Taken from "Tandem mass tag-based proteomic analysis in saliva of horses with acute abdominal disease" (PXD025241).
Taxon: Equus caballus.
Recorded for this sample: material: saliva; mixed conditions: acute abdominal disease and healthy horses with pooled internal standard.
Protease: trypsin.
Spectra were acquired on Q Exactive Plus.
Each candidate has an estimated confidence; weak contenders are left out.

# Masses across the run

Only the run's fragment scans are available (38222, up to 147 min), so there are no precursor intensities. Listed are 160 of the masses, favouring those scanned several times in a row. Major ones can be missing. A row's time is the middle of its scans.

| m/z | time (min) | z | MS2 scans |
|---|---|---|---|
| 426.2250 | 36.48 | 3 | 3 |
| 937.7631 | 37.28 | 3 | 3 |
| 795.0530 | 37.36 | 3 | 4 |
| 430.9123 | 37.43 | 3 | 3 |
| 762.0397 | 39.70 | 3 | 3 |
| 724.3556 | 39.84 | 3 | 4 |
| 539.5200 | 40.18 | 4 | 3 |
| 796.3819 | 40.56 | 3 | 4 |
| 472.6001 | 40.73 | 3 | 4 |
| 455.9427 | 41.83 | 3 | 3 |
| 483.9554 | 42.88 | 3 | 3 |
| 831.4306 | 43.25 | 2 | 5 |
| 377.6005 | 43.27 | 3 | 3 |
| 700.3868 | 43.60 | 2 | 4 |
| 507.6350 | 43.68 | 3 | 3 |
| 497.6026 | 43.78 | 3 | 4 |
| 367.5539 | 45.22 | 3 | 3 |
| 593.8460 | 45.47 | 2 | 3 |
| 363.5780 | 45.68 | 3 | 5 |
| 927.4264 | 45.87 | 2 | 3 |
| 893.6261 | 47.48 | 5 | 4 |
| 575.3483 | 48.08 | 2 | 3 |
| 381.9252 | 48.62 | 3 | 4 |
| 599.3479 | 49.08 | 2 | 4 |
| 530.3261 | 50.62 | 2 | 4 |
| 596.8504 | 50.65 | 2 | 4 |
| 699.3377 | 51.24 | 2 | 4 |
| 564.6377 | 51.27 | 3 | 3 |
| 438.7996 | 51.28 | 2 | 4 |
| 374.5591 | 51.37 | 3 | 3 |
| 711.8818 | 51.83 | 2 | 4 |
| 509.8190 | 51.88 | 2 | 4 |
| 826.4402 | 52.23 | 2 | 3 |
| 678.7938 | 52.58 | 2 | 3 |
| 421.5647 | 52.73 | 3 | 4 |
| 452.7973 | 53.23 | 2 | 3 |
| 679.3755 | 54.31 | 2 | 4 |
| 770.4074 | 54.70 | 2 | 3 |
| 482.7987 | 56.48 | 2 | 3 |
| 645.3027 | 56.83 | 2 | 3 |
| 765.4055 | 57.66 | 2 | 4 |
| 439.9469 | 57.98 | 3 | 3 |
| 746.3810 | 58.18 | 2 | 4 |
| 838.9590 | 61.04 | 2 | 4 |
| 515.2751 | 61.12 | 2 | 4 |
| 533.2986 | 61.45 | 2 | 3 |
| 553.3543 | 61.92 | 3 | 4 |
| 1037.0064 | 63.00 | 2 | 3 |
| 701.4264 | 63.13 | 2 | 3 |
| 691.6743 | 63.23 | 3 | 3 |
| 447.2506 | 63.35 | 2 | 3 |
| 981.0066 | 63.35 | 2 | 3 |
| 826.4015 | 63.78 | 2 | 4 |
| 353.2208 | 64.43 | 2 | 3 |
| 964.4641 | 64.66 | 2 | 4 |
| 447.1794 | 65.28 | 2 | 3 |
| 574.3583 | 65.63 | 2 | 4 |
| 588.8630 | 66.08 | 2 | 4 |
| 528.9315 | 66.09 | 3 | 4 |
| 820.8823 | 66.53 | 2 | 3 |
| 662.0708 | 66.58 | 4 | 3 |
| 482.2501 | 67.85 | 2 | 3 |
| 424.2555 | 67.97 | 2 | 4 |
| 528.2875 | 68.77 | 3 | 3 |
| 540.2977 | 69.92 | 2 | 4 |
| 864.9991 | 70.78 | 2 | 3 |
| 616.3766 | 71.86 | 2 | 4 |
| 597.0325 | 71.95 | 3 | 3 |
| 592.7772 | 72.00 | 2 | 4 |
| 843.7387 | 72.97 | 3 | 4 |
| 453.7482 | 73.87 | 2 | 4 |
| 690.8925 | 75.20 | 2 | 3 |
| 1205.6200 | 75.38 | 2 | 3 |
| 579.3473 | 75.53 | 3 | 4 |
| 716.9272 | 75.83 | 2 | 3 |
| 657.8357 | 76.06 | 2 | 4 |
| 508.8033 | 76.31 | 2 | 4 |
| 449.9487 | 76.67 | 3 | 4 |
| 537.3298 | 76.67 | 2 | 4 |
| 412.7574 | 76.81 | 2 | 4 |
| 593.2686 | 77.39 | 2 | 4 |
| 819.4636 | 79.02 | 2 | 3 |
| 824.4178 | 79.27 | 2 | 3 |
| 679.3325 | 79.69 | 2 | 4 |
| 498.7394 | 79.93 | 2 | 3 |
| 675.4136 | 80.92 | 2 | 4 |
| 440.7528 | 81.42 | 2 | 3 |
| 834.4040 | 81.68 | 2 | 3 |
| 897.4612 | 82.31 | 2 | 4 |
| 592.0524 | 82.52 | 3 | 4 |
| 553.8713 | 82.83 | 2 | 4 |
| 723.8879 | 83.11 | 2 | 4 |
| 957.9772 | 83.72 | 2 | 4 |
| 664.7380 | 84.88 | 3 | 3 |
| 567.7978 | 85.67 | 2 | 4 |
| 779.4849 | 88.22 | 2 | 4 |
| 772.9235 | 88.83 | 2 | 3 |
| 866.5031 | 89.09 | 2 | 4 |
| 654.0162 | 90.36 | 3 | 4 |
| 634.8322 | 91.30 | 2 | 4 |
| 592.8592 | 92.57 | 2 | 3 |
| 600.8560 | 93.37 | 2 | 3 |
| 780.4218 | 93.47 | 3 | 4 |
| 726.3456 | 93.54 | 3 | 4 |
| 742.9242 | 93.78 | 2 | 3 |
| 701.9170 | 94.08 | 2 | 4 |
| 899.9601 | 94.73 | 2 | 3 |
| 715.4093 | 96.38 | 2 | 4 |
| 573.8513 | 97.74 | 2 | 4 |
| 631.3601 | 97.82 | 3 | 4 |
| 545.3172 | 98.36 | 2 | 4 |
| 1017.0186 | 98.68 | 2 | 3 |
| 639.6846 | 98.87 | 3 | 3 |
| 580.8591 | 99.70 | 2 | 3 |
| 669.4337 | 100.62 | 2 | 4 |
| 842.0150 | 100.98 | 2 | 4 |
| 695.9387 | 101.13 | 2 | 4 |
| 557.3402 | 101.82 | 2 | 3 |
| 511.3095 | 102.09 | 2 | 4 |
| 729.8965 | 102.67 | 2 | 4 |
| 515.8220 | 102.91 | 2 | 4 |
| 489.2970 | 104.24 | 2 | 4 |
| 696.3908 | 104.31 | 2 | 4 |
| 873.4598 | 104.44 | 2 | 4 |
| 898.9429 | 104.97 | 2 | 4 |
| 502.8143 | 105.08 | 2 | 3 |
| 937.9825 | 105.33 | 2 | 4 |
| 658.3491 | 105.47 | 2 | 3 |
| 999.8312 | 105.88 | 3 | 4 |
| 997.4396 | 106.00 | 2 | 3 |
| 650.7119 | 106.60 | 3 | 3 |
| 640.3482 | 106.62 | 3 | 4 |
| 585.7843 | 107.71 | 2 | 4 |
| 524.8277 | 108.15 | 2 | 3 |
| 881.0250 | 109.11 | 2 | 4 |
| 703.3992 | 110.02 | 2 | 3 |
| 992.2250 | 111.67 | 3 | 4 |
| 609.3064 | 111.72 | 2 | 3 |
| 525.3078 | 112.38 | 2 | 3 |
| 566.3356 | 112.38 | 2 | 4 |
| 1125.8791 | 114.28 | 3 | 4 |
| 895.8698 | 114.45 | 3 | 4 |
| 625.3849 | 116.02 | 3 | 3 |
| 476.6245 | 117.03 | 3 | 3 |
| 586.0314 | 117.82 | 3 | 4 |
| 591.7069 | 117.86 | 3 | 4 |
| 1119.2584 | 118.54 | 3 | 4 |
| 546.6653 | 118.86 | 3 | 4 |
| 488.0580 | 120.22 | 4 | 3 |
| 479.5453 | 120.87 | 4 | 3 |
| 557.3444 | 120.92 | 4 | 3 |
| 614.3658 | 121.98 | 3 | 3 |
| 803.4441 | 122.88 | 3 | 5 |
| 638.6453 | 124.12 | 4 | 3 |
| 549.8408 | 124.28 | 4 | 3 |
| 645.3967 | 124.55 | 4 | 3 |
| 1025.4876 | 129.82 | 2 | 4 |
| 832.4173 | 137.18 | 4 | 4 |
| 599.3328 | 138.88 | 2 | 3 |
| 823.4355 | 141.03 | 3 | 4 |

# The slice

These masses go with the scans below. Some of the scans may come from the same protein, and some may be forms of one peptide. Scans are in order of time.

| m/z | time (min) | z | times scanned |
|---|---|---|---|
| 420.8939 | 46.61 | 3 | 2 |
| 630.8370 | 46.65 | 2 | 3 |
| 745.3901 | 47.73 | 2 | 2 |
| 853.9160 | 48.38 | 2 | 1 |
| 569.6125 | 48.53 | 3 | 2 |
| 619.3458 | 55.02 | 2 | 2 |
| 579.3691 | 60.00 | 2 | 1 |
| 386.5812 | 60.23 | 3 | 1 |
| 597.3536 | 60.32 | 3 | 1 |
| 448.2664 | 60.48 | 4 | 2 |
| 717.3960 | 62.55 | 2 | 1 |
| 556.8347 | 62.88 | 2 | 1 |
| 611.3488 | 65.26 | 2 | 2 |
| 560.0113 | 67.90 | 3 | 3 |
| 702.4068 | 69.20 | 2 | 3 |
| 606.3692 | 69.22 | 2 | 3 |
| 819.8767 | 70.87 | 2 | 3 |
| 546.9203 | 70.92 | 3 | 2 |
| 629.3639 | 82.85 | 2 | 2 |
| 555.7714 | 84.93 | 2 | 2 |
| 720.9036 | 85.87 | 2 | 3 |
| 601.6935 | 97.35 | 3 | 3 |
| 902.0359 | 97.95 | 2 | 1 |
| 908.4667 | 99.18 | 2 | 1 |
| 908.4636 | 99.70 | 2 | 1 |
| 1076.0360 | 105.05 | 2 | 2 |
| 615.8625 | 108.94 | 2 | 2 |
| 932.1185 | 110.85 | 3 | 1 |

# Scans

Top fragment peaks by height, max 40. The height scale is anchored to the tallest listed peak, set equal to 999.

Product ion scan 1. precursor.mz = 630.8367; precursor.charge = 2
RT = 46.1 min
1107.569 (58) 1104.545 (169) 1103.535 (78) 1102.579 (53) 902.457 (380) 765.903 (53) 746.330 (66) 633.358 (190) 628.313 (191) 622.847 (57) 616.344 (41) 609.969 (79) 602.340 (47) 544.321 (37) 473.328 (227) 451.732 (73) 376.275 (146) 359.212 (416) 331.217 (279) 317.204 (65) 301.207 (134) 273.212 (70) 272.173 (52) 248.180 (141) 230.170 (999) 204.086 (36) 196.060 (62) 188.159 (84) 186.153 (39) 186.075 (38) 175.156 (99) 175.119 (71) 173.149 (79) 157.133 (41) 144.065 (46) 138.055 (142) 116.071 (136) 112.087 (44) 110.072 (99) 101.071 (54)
Matched peaks:
230.17,whole tag
331.22,a1
359.21,b1
376.28,y1
451.73,y6^2
473.33,y2
628.31,b4
633.36,y3
902.46,y6
Suggested sequence: [+229.1629]-EPGDC[+57.0215]PK[+229.1629]
Match confidence: 95%
Other candidates: none

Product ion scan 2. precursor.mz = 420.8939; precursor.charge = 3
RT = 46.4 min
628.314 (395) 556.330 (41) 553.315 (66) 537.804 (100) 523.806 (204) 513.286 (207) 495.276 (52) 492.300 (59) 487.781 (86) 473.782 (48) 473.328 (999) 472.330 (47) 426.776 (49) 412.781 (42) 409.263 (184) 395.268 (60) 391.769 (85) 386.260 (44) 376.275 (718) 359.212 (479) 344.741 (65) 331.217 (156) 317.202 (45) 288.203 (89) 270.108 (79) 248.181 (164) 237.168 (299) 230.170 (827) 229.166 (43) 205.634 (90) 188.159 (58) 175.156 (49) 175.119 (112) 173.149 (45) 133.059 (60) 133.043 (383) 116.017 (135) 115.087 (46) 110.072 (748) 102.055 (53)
Same neutral mass as scan 1, in a different charge state and at about the same time. Shared peaks include scan 1's b1, b4, y1 and y2.
Matched peaks:
102.06,immonium E
133.04,immonium C(cam)
230.17,whole tag
237.17,y2^2
270.11,int(PGD)
331.22,a1
359.21,b1
376.28,y1
473.33,y2
495.28,b3-18
513.29,b3
628.31,b4
Suggested sequence: [+229.1629]-EPGDC[+57.0215]PK[+229.1629]
Match confidence: 98%
Other candidates: none

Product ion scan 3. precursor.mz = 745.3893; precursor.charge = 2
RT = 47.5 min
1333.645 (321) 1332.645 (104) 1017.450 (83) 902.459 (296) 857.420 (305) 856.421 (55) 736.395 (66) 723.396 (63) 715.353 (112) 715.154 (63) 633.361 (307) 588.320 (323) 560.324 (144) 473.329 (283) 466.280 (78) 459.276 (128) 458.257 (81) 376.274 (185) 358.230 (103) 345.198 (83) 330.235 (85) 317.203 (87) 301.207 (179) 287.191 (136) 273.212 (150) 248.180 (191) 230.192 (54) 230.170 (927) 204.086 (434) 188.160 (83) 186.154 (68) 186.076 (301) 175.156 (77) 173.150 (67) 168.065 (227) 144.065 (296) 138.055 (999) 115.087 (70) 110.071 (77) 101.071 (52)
Compared with scan 2, the neutral mass is about 229.10 Da heavier. Recurring here: that scan's y1 and y2. Shifted by that mass: scan 2's b1 to 588.32 (b4 here), b4 to 857.42 (b7 here).
Matched peaks:
230.17,whole tag
287.19,b1
330.24,a2
358.23,b2
376.27,y1
459.28,b3
473.33,y2
560.32,a4
588.32,b4
633.36,y3
857.42,b7
902.46,y6
1017.45,b8
Suggested sequence: [+229.1629]-GATEPGDC[+57.0215]PK[+229.1629]
Match confidence: 99%
Other candidates: none

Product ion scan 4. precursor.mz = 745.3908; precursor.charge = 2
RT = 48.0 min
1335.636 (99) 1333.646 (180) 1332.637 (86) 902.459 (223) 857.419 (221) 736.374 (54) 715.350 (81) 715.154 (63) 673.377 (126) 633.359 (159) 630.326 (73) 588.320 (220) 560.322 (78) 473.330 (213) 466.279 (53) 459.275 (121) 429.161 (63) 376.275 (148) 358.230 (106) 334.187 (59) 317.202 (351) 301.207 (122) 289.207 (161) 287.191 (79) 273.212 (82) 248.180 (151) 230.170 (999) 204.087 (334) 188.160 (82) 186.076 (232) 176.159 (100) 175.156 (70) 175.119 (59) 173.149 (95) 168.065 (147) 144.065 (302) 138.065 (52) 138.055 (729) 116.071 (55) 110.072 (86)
Same precursor as scan 3. Recurring here: scan 3's b2, b3, b4, b7, y1, y2, y3 and y6.
Matched peaks:
230.17,whole tag
287.19,b1
358.23,b2
376.28,y1
459.28,b3
473.33,y2
560.32,a4
588.32,b4
633.36,y3
857.42,b7
902.46,y6
Suggested sequence: [+229.1629]-GATEPGDC[+57.0215]PK[+229.1629]
Match confidence: 99%
Other candidates: none

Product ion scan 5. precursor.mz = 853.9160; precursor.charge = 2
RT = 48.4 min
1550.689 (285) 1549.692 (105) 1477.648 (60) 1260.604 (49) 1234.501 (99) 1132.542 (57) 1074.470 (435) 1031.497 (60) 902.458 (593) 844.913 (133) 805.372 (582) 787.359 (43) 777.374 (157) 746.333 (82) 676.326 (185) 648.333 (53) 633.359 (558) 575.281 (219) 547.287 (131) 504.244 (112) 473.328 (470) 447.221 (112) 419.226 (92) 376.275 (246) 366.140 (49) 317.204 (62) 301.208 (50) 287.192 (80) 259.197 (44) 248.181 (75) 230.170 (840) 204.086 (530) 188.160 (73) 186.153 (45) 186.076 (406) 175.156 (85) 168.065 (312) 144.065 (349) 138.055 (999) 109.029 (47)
Relative to scan 4, the neutral mass is about 217.05 Da heavier. The peaks in common include that scan's b1, y1, y2, y3 and y6. Shifted by that mass: that scan's b2 to 575.28 (b4 here), b3 to 676.33 (b5 here), b4 to 805.37 (b6 here), b7 to 1074.47 (b9 here).
Matched peaks:
230.17,whole tag
259.20,a1
287.19,b1
376.28,y1
419.23,a2
447.22,b2
473.33,y2
504.24,b3
547.29,a4
575.28,b4
633.36,y3
648.33,a5
676.33,b5
777.37,a6
787.36,b6-18
805.37,b6
844.91,prec-18^2
902.46,y6
1031.50,y7
1074.47,b9
1132.54,y8
1234.50,b10
1260.60,y10
Suggested sequence: [+229.1629]-GC[+57.0215]GATEPGDC[+57.0215]PK[+229.1629]
Match confidence: 99%
Other candidates: none

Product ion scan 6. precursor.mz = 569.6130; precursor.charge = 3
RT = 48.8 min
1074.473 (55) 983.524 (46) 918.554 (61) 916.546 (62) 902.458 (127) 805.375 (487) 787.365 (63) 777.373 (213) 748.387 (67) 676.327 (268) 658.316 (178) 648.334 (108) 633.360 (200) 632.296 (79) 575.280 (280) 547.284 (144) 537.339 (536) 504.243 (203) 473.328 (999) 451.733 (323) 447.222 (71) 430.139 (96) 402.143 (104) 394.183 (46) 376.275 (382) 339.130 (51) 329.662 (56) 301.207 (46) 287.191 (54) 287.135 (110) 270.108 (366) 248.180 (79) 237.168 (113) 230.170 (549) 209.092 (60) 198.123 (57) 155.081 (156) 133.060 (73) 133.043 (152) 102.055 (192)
The same neutral mass as scan 5, in a different charge state and at about the same time. Recurring here: scan 5's b4, b5, b6, b9, y1, y2, y3 and y6.
Matched peaks:
102.06,immonium E
133.04,immonium C(cam)
155.08,int(PG)
230.17,whole tag
237.17,y2^2
270.11,int(PGD)
287.19,b1
376.28,y1
430.14,int(PGDC[+57.0215])
447.22,b2
451.73,y6^2
473.33,y2
504.24,b3
547.28,a4
575.28,b4
633.36,y3
648.33,a5
658.32,b5-18
676.33,b5
748.39,y4
777.37,a6
787.37,b6-18
805.38,b6
902.46,y6
1074.47,b9
Suggested sequence: [+229.1629]-GC[+57.0215]GATEPGDC[+57.0215]PK[+229.1629]
Match confidence: 99%
Other candidates: none

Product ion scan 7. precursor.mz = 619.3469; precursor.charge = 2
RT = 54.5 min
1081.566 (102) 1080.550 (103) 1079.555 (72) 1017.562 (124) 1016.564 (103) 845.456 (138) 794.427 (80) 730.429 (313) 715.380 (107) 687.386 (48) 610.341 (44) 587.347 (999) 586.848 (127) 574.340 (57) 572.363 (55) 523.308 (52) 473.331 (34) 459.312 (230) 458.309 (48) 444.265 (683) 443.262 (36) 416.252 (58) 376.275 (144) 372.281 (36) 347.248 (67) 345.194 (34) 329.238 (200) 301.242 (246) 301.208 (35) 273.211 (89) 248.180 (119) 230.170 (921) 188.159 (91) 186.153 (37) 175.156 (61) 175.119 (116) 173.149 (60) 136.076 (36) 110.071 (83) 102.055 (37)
Matched peaks:
230.17,whole tag
301.24,a1
329.24,b1
376.28,y1
444.27,b2
459.31,y2-64
523.31,y2
574.34,y3-64
587.35,prec-64^2
610.34,prec-18^2
687.39,a5
715.38,b5
730.43,y5-64
794.43,y5
845.46,y6-64
Suggested sequence: [+229.1629]-VN[+0.9840]GVDM[+15.9949]K[+229.1629]
Match confidence: 98%
Other candidates: none

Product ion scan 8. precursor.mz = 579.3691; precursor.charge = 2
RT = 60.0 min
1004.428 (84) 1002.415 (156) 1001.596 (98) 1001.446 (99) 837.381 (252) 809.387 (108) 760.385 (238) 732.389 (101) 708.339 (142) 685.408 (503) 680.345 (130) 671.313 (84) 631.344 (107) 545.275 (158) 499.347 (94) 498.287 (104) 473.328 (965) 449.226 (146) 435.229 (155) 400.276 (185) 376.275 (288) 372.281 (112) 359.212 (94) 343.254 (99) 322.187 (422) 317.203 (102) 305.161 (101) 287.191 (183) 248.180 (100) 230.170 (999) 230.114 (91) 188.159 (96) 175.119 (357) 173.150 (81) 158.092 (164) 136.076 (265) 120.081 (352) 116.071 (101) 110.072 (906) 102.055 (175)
Matched peaks:
230.17,whole tag
287.19,b1
372.28,a2
376.28,y1
400.28,b2
473.33,y2
499.35,b3
685.41,b5
Suggested sequence: [+229.1629]-GIVADPK[+229.1629]
Match confidence: 95%
Other candidates: none

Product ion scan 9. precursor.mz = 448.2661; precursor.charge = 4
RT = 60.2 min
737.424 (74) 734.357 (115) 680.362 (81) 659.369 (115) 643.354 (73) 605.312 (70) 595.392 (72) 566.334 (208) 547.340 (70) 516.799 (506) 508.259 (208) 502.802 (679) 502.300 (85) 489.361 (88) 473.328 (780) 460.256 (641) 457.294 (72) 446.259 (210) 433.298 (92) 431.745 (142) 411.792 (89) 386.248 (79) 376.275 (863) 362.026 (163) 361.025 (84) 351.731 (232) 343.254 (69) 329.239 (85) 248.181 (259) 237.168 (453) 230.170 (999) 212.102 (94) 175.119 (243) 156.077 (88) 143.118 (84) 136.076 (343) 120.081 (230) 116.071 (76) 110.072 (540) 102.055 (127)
Matched peaks:
230.17,whole tag
237.17,y2^2
351.73,b2^2
376.28,y1
431.75,b3^2
460.26,b4^2
473.33,y2
516.80,b5^2
566.33,b6^2
659.37,b8^2
Suggested sequence: [+229.1629]-K[+229.1629]DC[+57.0215]GIVADPK[+229.1629]
Match confidence: 99%
Other candidates: none

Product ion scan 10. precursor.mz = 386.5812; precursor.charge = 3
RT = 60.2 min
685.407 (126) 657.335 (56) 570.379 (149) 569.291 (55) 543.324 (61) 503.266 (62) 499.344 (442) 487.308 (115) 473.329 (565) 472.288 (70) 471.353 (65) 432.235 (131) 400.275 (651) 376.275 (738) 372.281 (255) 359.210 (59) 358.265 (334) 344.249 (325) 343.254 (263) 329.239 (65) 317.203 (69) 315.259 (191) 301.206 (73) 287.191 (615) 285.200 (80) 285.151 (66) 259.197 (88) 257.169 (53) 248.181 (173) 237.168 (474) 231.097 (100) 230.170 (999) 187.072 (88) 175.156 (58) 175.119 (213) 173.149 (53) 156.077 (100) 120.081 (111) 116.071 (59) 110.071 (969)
Same neutral mass as scan 8, in a different charge state and at about the same time. Recurring here: scan 8's b1, b2, b3, b5, y1 and y2.
Matched peaks:
187.07,int(AD)
230.17,whole tag
237.17,y2^2
259.20,a1
287.19,b1
358.27,y1-18
372.28,a2
376.28,y1
400.28,b2
471.35,a3
473.33,y2
499.34,b3
570.38,b4
685.41,b5
Suggested sequence: [+229.1629]-GIVADPK[+229.1629]
Match confidence: 99%
Other candidates: none

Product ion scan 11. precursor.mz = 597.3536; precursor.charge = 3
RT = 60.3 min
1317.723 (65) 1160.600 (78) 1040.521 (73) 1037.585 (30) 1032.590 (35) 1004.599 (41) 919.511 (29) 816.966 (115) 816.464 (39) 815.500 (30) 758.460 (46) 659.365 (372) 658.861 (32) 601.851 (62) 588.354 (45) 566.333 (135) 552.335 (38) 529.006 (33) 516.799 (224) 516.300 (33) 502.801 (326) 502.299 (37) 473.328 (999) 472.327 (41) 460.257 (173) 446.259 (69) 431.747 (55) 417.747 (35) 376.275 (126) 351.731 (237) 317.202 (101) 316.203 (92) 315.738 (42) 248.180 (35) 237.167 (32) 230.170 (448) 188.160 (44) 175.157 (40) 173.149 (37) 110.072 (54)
Same neutral mass as scan 9, in a different charge state and at about the same time. Recurring here: that scan's b3^2, b4^2, b5^2, b6^2, b8^2, y1, y2 and y2^2.
Matched peaks:
230.17,whole tag
237.17,y2^2
351.73,b2^2
376.28,y1
431.75,b3^2
460.26,b4^2
473.33,y2
516.80,b5^2
566.33,b6^2
588.35,y3
601.85,b7^2
659.37,b8^2
758.46,y5
919.51,b4
1004.60,a5
1032.59,b5
1317.72,b8
Suggested sequence: [+229.1629]-K[+229.1629]DC[+57.0215]GIVADPK[+229.1629]
Match confidence: 99%
Other candidates: none

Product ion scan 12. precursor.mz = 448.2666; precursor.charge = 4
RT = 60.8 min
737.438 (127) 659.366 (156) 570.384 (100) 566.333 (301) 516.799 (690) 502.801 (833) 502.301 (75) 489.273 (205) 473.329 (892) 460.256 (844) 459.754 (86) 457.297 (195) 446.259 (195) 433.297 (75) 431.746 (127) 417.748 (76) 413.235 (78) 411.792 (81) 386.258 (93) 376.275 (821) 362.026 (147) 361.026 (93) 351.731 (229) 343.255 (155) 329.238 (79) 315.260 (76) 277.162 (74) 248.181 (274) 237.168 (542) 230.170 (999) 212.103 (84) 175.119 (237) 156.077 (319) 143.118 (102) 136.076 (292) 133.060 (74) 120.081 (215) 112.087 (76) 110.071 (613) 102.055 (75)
The same neutral mass as scan 11, in a different charge state and at about the same time. Shared peaks include scan 11's b3^2, b4^2, b5^2, b6^2, b8^2, y1, y2 and y2^2.
Matched peaks:
230.17,whole tag
237.17,y2^2
351.73,b2^2
376.28,y1
431.75,b3^2
460.26,b4^2
473.33,y2
516.80,b5^2
566.33,b6^2
659.37,b8^2
Suggested sequence: [+229.1629]-K[+229.1629]DC[+57.0215]GIVADPK[+229.1629]
Match confidence: 99%
Other candidates: none

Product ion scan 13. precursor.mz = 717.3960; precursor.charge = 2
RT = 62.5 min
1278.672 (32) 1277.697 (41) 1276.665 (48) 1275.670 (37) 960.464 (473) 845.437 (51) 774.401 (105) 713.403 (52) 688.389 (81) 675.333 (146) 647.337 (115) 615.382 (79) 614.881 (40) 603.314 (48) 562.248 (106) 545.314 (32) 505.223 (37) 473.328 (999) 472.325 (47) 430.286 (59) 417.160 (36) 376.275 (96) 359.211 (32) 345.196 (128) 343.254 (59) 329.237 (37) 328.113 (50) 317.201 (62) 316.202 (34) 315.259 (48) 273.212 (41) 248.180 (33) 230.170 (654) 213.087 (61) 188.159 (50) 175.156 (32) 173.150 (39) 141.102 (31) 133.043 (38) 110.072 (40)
Matched peaks:
133.04,immonium C(cam)
213.09,int(DP)
230.17,whole tag
317.20,a1
345.20,b1
376.28,y1
473.33,y2
505.22,b2
562.25,b3
647.34,a4
675.33,b4
774.40,b5
845.44,b6
960.46,b7
Suggested sequence: [+229.1629]-DC[+57.0215]GIVADPK[+229.1629] with an M+1 precursor
Match confidence: 99%
Other candidates: none

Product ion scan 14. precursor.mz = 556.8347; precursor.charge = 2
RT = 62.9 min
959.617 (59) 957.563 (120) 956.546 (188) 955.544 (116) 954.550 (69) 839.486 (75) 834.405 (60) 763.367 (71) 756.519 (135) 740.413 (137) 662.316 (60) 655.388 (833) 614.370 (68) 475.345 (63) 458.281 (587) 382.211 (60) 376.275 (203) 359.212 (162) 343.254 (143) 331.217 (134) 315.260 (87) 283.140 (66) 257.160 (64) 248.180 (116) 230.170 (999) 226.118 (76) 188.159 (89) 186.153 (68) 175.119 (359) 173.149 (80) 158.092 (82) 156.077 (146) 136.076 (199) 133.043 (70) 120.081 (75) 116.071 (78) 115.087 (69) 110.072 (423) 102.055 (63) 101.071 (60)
Matched peaks:
101.07,immonium Q
158.09,y1-17
175.12,y1
230.17,whole tag
257.16,y2-17
283.14,int(PQG)
315.26,a1
343.25,b1
382.21,int(PQGV)
458.28,b2
655.39,y6
740.41,b5
839.49,b6
Suggested sequence: [+229.1629]-LDPQGVVR
Match confidence: 99%
Other candidates: none

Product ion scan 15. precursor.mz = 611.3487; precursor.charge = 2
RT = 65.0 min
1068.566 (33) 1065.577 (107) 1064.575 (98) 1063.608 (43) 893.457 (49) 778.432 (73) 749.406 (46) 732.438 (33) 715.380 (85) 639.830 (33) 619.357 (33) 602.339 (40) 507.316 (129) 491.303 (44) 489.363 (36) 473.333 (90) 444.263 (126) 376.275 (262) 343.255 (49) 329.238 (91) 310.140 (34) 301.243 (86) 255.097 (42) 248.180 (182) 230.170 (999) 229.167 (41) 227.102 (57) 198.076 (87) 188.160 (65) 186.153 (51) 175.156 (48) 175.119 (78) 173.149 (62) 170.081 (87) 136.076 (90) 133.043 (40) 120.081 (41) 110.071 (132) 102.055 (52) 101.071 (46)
Relative to scan 7, the neutral mass is about 16.00 Da lighter. Shared peaks include scan 7's b1, b2, b5 and y1. Shifted by that mass: that scan's y2 to 507.32, y5 to 778.43.
Matched peaks:
230.17,whole tag
301.24,a1
329.24,b1
376.28,y1
444.26,b2
507.32,y2
602.34,prec-18^2
715.38,b5
778.43,y5
893.46,y6
Suggested sequence: [+229.1629]-VN[+0.9840]GVDMK[+229.1629]
Match confidence: 98%
Other candidates: none

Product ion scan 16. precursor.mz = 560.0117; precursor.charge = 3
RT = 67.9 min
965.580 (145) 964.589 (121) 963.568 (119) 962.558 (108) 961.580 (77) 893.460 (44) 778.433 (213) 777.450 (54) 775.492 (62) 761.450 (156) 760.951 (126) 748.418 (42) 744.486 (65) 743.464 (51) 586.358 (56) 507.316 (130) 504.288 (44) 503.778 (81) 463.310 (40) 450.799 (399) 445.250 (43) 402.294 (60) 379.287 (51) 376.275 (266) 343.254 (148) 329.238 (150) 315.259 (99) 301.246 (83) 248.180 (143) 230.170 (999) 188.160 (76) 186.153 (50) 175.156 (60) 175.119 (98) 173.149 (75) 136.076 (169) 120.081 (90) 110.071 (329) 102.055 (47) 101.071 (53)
Compared with scan 15, the neutral mass is about 456.33 Da heavier. Recurring here: that scan's b1, y1, y2, y5 and y6.
Matched peaks:
230.17,whole tag
301.25,a1
329.24,b1
376.28,y1
450.80,b4^2
507.32,y2
586.36,b7^2
778.43,y5
893.46,y6
Suggested sequence: [+229.1629]-VK[+229.1629]VN[+0.9840]GVDMK[+229.1629]
Match confidence: 99%
Other candidates: none

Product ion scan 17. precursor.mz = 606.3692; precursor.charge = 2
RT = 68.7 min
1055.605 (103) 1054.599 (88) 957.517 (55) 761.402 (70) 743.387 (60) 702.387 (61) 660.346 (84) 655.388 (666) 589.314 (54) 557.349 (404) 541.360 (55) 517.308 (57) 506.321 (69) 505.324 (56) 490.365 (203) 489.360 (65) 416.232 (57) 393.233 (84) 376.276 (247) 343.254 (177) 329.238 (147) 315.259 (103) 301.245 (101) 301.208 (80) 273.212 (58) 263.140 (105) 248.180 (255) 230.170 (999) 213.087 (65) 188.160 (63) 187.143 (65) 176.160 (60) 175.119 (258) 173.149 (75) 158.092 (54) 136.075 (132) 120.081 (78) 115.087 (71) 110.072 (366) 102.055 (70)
Matched peaks:
158.09,y1-17
175.12,y1
230.17,whole tag
301.25,a1
329.24,b1
557.35,b3
655.39,y6
Suggested sequence: [+229.1629]-VLDPQGVVR
Match confidence: 40%
Other candidates: none

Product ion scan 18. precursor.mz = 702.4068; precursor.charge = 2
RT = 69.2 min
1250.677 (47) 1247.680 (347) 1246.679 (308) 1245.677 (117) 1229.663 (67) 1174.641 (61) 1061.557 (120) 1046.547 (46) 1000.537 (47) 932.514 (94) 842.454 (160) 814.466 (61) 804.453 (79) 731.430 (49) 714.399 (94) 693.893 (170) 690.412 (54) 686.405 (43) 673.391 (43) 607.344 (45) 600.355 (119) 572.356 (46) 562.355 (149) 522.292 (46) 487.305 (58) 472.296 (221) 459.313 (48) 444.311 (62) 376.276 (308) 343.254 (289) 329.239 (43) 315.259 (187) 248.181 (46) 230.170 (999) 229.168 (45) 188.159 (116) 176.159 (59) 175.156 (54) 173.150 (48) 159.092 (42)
Matched peaks:
159.09,immonium W
230.17,whole tag
315.26,a1
343.25,b1
376.28,y1
472.30,b2
562.36,y2
572.36,a3
600.36,b3
673.39,y3-17
686.41,a4
690.41,y3
693.89,prec-17^2
714.40,b4
804.45,y4
814.47,a5
842.45,b5
932.51,y5
1061.56,y6
Suggested sequence: [+229.1629]-LEQNQWK[+229.1629]
Match confidence: 99%
Other candidates: none

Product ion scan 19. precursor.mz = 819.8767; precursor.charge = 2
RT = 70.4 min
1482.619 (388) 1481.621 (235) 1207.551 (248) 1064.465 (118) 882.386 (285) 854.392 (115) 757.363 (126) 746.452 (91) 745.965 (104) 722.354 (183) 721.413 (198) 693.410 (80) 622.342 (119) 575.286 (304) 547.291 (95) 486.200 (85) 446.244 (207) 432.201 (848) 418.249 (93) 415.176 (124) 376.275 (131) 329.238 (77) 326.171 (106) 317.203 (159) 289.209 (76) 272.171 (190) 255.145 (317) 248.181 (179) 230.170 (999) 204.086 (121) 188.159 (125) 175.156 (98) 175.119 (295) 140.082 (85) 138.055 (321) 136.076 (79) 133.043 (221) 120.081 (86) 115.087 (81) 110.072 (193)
Matched peaks:
120.08,immonium F
133.04,immonium C(cam)
175.12,y1
230.17,whole tag
255.15,y2-17
272.17,y2
289.21,a1
317.20,b1
326.17,int(PLD)
415.18,y3-17
418.25,a2
432.20,y3
446.24,b2
486.20,int(C[+57.0215]PLD)
547.29,a3
575.29,b3
722.35,b4
757.36,y6
854.39,a5
882.39,b5
1064.47,y8
1207.55,b8
Suggested sequence: [+229.1629]-SEEFC[+57.0215]PLDC[+57.0215]PR
Match confidence: 99%
Other candidates: none

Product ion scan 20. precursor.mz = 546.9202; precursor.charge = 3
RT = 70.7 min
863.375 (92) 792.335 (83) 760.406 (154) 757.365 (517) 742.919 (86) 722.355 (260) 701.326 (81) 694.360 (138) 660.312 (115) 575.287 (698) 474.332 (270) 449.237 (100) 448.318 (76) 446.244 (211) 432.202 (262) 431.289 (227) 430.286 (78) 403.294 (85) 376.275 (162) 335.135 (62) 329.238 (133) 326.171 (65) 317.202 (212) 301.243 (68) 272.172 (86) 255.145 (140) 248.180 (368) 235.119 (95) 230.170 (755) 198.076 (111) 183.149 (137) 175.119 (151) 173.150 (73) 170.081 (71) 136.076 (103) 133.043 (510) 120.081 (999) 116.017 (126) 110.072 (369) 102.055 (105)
The same neutral mass as scan 19, at another charge and at about the same time. Recurring here: that scan's b1, b2, b3, b4, y1, y2, y3 and y6.
Matched peaks:
102.06,immonium E
120.08,immonium F
133.04,immonium C(cam)
175.12,y1
230.17,whole tag
255.15,y2-17
272.17,y2
317.20,b1
326.17,int(PLD)
432.20,y3
446.24,b2
575.29,b3
660.31,y5
694.36,a4
722.36,b4
757.37,y6
Suggested sequence: [+229.1629]-SEEFC[+57.0215]PLDC[+57.0215]PR
Match confidence: 99%
Other candidates: none

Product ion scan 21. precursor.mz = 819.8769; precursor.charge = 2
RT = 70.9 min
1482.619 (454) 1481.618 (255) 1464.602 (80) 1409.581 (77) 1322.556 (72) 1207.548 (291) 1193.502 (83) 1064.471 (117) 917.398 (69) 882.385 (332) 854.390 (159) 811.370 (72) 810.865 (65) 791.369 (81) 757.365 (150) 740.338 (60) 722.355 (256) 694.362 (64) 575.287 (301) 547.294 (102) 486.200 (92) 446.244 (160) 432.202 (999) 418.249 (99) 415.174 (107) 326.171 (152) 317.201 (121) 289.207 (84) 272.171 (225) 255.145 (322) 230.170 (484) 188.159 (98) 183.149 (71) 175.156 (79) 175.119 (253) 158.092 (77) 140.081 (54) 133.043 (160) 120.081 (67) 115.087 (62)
The same precursor as scan 19. The peaks in common include scan 19's b4, b5, b8, y1, y2, y3, y6 and y8.
Matched peaks:
120.08,immonium F
133.04,immonium C(cam)
158.09,y1-17
175.12,y1
230.17,whole tag
255.15,y2-17
272.17,y2
289.21,a1
317.20,b1
326.17,int(PLD)
415.17,y3-17
418.25,a2
432.20,y3
446.24,b2
486.20,int(C[+57.0215]PLD)
547.29,a3
575.29,b3
694.36,a4
722.36,b4
740.34,y6-17
757.37,y6
810.87,prec-18^2
811.37,prec-17^2
854.39,a5
882.39,b5
917.40,y7
1064.47,y8
1193.50,y9
1207.55,b8
1322.56,y10
Suggested sequence: [+229.1629]-SEEFC[+57.0215]PLDC[+57.0215]PR
Match confidence: 99%
Other candidates: none

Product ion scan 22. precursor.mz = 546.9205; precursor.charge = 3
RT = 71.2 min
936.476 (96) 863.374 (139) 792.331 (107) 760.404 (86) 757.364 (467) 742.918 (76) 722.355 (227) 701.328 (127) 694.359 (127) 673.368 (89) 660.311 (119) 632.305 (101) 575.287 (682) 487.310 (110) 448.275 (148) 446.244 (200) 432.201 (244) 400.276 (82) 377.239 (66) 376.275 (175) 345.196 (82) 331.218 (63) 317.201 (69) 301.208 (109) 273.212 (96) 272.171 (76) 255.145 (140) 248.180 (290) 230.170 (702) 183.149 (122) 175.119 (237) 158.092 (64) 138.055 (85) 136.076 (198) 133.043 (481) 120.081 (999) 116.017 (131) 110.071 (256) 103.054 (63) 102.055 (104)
Same neutral mass as scan 21, in a different charge state and at about the same time. Shared peaks include that scan's b1, b2, b3, b4, y1, y2, y3 and y6.
Matched peaks:
102.06,immonium E
120.08,immonium F
133.04,immonium C(cam)
158.09,y1-17
175.12,y1
230.17,whole tag
255.15,y2-17
272.17,y2
317.20,b1
432.20,y3
446.24,b2
575.29,b3
660.31,y5
694.36,a4
722.36,b4
757.36,y6
Suggested sequence: [+229.1629]-SEEFC[+57.0215]PLDC[+57.0215]PR
Match confidence: 99%
Other candidates: none

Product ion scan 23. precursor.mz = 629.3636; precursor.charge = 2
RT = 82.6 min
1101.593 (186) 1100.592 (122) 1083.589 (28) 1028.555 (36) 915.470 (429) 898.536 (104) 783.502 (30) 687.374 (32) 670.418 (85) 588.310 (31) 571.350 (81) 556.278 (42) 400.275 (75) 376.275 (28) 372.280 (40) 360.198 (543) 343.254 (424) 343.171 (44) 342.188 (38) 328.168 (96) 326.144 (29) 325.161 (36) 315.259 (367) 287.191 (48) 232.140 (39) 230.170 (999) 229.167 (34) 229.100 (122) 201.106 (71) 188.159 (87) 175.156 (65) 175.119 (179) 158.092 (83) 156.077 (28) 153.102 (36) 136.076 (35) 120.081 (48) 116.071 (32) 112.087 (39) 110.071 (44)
Matched peaks:
112.09,immonium R-17
158.09,y1-17
175.12,y1
201.11,int(PM-28)
229.10,int(PM)
230.17,whole tag
232.14,y2
315.26,a1
328.17,int(PMV)
342.19,y3-18
343.17,y3-17
343.25,b1
360.20,y3
556.28,int(PMVLD)
571.35,b3
588.31,y5
670.42,b4
687.37,y6
783.50,b5
898.54,b6
915.47,y8
1083.59,b8
Suggested sequence: [+229.1629]-LPMVLDQGR
Match confidence: 99%
Other candidates: none

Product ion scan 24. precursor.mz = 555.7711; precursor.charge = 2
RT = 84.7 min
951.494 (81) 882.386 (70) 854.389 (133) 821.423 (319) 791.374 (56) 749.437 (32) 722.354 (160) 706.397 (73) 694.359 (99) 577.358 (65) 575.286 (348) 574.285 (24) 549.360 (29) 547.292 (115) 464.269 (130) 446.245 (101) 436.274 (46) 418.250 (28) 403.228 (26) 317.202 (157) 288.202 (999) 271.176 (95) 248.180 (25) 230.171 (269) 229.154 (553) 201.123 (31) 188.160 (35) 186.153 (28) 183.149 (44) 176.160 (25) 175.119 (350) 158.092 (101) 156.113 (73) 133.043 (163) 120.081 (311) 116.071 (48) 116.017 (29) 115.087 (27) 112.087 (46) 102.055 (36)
Against scan 20, the neutral mass is about 528.21 Da lighter. Recurring here: scan 20's b1, b2, b3 and b4. Moved by the same mass: scan 20's y6 to 229.15 (y2 here).
Matched peaks:
102.06,immonium E
120.08,immonium F
133.04,immonium C(cam)
229.15,y2
230.17,whole tag
317.20,b1
418.25,a2
446.25,b2
547.29,a3
575.29,b3
694.36,a4
722.35,b4
854.39,a5
882.39,b5
Suggested sequence: [+229.1629]-SEEFC[+57.0215]PL
Match confidence: 95%
Other candidates: none

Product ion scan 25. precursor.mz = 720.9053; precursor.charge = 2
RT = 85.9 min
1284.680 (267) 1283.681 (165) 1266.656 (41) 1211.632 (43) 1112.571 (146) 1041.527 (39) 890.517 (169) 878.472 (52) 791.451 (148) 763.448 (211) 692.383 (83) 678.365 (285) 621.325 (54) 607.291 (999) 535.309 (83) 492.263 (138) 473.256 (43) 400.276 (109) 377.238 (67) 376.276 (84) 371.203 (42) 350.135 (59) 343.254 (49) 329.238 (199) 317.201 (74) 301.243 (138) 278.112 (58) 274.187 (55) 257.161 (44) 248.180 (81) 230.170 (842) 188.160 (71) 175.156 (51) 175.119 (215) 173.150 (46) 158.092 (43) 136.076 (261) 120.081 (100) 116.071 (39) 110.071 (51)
Matched peaks:
136.08,immonium Y
158.09,y1-17
175.12,y1
230.17,whole tag
257.16,y2-17
274.19,y2
301.24,a1
329.24,b1
350.14,int(AYD)
371.20,y3-17
400.28,b2
678.37,b4
763.45,y6
791.45,b5
878.47,y7
890.52,b6
1041.53,y8
1112.57,y9
Suggested sequence: [+229.1629]-VAYDLVYNVR
Match confidence: 99%
Other candidates: none

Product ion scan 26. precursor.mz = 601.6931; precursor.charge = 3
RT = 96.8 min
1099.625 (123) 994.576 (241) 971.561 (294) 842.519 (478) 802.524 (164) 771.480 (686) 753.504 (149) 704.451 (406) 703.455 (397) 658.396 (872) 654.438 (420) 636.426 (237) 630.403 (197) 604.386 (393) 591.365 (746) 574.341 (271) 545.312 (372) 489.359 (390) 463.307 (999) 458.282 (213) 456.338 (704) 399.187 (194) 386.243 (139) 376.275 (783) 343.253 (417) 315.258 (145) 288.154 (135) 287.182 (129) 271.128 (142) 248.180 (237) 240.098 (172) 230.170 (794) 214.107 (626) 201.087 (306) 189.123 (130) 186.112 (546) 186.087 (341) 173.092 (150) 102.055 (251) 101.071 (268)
Matched peaks:
101.07,immonium Q
102.06,immonium E
173.09,int(AE-28)
201.09,int(AE)
230.17,whole tag
287.18,y3-18^2
315.26,a1
343.25,b1
376.28,y1
458.28,b2
463.31,y2
545.31,b3
574.34,y3-17
591.37,y3
630.40,a4
658.40,b4
704.45,y4
771.48,b5
842.52,b6
971.56,b7
1099.63,b8
Suggested sequence: [+229.1629]-LDSLLAEQLQSK[+229.1629]
Match confidence: 99%
Other candidates: none

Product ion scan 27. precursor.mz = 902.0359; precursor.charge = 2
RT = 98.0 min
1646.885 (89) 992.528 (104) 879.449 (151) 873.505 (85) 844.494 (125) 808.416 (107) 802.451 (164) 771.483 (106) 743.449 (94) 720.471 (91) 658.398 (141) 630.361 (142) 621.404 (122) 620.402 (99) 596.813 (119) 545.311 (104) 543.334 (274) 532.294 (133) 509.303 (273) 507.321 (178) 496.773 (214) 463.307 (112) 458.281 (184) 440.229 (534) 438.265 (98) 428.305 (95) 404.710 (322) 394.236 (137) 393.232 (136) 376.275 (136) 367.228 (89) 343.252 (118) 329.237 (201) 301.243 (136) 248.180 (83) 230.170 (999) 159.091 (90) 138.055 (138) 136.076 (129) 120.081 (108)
Same neutral mass as scan 26, in a different charge state. Recurring here: that scan's b1, b2, b3, b4, b5, y1 and y2.
Matched peaks:
230.17,whole tag
343.25,b1
376.28,y1
458.28,b2
463.31,y2
545.31,b3
658.40,b4
771.48,b5
Suggested sequence: [+229.1629]-LDSLLAEQLQSK[+229.1629]
Match confidence: 90%
Other candidates: none

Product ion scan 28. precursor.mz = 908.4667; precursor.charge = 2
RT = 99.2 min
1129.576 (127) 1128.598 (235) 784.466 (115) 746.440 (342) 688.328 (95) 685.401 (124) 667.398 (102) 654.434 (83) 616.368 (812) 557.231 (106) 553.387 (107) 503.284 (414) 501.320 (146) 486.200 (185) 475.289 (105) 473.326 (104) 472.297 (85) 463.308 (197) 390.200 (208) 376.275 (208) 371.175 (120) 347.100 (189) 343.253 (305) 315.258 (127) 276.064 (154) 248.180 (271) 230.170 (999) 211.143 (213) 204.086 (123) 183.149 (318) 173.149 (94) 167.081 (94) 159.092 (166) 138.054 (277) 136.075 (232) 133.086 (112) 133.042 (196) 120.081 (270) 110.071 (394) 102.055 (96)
Matched peaks:
102.06,immonium E
133.04,immonium C(cam)
230.17,whole tag
347.10,int(C[+57.0215]DA)
371.18,int(PLC[+57.0215])
390.20,b1
475.29,a2
486.20,int(PLC[+57.0215]D)
503.28,b2
616.37,b3
688.33,y6
1128.60,b8
Suggested sequence: [+229.1629]-C[+57.0215]LLPGQTEPLC[+57.0215]DAL
Match confidence: 40%
Other candidates: none

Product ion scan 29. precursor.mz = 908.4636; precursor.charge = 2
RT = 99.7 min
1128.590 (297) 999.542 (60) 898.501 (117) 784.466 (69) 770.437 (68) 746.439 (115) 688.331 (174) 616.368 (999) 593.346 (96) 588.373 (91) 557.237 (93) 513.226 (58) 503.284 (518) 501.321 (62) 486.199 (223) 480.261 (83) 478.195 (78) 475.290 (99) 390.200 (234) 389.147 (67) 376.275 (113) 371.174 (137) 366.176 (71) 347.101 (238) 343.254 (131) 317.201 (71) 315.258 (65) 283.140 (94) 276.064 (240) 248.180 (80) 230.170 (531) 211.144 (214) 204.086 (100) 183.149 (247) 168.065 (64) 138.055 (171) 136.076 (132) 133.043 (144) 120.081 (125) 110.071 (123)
Matched peaks:
133.04,immonium C(cam)
183.15,int(LP-28)
211.14,int(LP)
230.17,whole tag
276.06,int(C[+57.0215]D)
283.14,int(PGQ)
347.10,int(C[+57.0215]DA)
371.17,int(PLC[+57.0215])
389.15,int(LC[+57.0215]D)
390.20,b1
475.29,a2
478.20,y4
486.20,int(PLC[+57.0215]D)
503.28,b2
513.23,int(PGQTE)
557.24,int(PLC[+57.0215]DA)
588.37,a3
616.37,b3
688.33,y6
770.44,b5
898.50,b6
999.54,b7
1128.59,b8
Suggested sequence: [+229.1629]-C[+57.0215]LLPGQTEPLC[+57.0215]DAL
Match confidence: 99%
Other candidates: none

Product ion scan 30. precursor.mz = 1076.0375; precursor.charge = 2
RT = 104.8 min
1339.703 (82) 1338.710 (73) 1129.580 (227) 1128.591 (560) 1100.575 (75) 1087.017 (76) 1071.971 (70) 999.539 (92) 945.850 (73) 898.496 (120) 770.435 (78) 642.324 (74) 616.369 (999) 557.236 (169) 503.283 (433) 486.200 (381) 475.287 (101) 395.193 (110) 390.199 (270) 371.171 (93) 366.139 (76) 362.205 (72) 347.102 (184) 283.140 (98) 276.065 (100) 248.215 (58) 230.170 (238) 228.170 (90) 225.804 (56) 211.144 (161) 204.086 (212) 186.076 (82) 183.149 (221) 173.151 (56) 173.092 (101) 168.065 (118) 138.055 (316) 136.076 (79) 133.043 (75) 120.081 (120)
Relative to scan 29, the neutral mass is about 335.15 Da heavier. Recurring here: scan 29's b1, b2, b3, b5, b6, b7 and b8.
Matched peaks:
133.04,immonium C(cam)
136.08,immonium Y
173.09,int(AT)
183.15,int(LP-28)
211.14,int(LP)
230.17,whole tag
276.07,int(C[+57.0215]D)
283.14,int(PGQ)
347.10,int(C[+57.0215]DA)
362.21,a1
371.17,int(PLC[+57.0215])
390.20,b1
475.29,a2
486.20,int(PLC[+57.0215]D)
503.28,b2
557.24,int(PLC[+57.0215]DA)
616.37,b3
770.44,b5
898.50,b6
999.54,b7
1128.59,b8
1338.71,b10
1339.70,b10 isotope
Suggested sequence: [+229.1629]-C[+57.0215]LLPGQTEPLC[+57.0215]DALATY
Match confidence: 99%
Other candidates: none

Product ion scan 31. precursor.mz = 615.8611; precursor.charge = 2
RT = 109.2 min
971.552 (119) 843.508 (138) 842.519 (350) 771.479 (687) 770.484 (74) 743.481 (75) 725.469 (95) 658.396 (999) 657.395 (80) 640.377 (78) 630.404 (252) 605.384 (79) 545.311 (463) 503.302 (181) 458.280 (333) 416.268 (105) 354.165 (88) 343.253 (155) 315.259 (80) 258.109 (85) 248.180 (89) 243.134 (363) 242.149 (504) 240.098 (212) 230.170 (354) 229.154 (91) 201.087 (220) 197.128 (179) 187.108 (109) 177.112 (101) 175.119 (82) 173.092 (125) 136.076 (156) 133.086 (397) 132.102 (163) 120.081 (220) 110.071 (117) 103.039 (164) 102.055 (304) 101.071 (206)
Compared with scan 27, this peptide measures about 572.35 Da lighter. Shared peaks include scan 27's b1, b2, b3, b4 and b5.
Matched peaks:
101.07,immonium Q
102.06,immonium E
132.10,y1
173.09,int(AE-28)
201.09,int(AE)
230.17,whole tag
240.10,int(EQ-18)
242.15,y2-18
243.13,y2-17
258.11,int(EQ)
315.26,a1
343.25,b1
458.28,b2
545.31,b3
630.40,a4
658.40,b4
743.48,a5
771.48,b5
842.52,b6
971.55,b7
Suggested sequence: [+229.1629]-LDSLLAEQL
Match confidence: 99%
Other candidates: none

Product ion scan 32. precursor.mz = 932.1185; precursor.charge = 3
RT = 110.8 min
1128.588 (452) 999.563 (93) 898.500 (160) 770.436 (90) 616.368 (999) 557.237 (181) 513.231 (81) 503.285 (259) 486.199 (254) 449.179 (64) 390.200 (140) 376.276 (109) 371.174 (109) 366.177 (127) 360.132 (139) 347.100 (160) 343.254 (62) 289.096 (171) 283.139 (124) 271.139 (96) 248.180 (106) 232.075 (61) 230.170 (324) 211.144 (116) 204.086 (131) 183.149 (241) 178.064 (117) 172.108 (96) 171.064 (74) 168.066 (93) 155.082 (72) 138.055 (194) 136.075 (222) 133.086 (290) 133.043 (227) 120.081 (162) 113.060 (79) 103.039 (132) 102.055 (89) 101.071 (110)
Against scan 30, this peptide measures about 643.27 Da heavier. Shared peaks include that scan's b1, b2, b3, b5, b6 and b8.
Matched peaks:
101.07,immonium Q
102.06,immonium E
133.04,immonium C(cam)
136.08,immonium Y
230.17,whole tag
271.14,y3-18
283.14,int(PGQ)
347.10,int(C[+57.0215]DA)
360.13,int(AC[+57.0215]Q)
371.17,int(PLC[+57.0215])
390.20,b1
449.18,y4
486.20,int(PLC[+57.0215]D)
503.29,b2
513.23,int(PGQTE)
557.24,int(PLC[+57.0215]DA)
616.37,b3
770.44,b5
898.50,b6
1128.59,b8
Suggested sequence: [+229.1629]-C[+57.0215]LLPGQTEPLC[+57.0215]DALATYAAAC[+57.0215]QAA
Match confidence: 90%
Other candidates: none

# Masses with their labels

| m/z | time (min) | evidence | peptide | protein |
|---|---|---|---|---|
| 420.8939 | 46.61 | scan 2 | [+229.1629]-EPGDC[+57.0215]PK[+229.1629] | FCGBP |
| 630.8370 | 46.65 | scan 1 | [+229.1629]-EPGDC[+57.0215]PK[+229.1629] | FCGBP |
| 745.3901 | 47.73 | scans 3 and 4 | [+229.1629]-GATEPGDC[+57.0215]PK[+229.1629] | FCGBP |
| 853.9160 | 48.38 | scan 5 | [+229.1629]-GC[+57.0215]GATEPGDC[+57.0215]PK[+229.1629] | FCGBP |
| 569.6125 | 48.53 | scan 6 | [+229.1629]-GC[+57.0215]GATEPGDC[+57.0215]PK[+229.1629] | FCGBP |
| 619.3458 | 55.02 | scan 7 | [+229.1629]-VN[+0.9840]GVDM[+15.9949]K[+229.1629] | FCGBP |
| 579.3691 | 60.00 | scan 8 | [+229.1629]-GIVADPK[+229.1629] | FCGBP |
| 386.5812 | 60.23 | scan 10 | [+229.1629]-GIVADPK[+229.1629] | FCGBP |
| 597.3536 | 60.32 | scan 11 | [+229.1629]-K[+229.1629]DC[+57.0215]GIVADPK[+229.1629] | FCGBP |
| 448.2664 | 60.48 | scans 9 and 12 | [+229.1629]-K[+229.1629]DC[+57.0215]GIVADPK[+229.1629] | FCGBP |
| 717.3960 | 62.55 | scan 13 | [+229.1629]-DC[+57.0215]GIVADPK[+229.1629] with an M+1 precursor | FCGBP |
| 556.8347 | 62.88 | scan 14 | [+229.1629]-LDPQGVVR | FCGBP |
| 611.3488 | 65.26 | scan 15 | [+229.1629]-VN[+0.9840]GVDMK[+229.1629] | FCGBP |
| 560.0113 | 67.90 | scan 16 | [+229.1629]-VK[+229.1629]VN[+0.9840]GVDMK[+229.1629] | FCGBP |
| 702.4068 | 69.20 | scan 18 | [+229.1629]-LEQNQWK[+229.1629] | FCGBP |
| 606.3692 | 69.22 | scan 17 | [+229.1629]-VLDPQGVVR (only a guess) | FCGBP, if the peptide is right |
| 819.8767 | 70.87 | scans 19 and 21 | [+229.1629]-SEEFC[+57.0215]PLDC[+57.0215]PR | FCGBP |
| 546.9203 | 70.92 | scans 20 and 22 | [+229.1629]-SEEFC[+57.0215]PLDC[+57.0215]PR | FCGBP |
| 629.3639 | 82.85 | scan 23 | [+229.1629]-LPMVLDQGR | FCGBP |
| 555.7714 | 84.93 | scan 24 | [+229.1629]-SEEFC[+57.0215]PL | FCGBP |
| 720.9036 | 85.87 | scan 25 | [+229.1629]-VAYDLVYNVR | FCGBP |
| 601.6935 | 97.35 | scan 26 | [+229.1629]-LDSLLAEQLQSK[+229.1629] | FCGBP |
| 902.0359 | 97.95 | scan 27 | [+229.1629]-LDSLLAEQLQSK[+229.1629] | FCGBP |
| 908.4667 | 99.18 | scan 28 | [+229.1629]-C[+57.0215]LLPGQTEPLC[+57.0215]DAL (only a guess) | FCGBP, if the peptide is right |
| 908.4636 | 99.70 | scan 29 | [+229.1629]-C[+57.0215]LLPGQTEPLC[+57.0215]DAL | FCGBP |
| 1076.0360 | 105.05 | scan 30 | [+229.1629]-C[+57.0215]LLPGQTEPLC[+57.0215]DALATY | FCGBP |
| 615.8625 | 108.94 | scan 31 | [+229.1629]-LDSLLAEQL | FCGBP |
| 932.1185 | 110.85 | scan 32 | [+229.1629]-C[+57.0215]LLPGQTEPLC[+57.0215]DALATYAAAC[+57.0215]QAA | FCGBP |

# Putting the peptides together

- Scans 1, 2, 3, 4, 5, 6, 7, 8, 9, 10, 11, 12, 13, 14, 15, 16, 18, 19, 20, 21, 22, 23, 24, 25, 26, 27, 29, 30, 31 and 32: 19 peptides of Fc gamma binding protein (FCGBP, A0A3Q2I7S8). These scans cover residues 742-775, 785-792, 799-822, 831-841, 1025-1049 and 1069-1078 of its 2702 residues. Scans 17 and 28 may belong here too.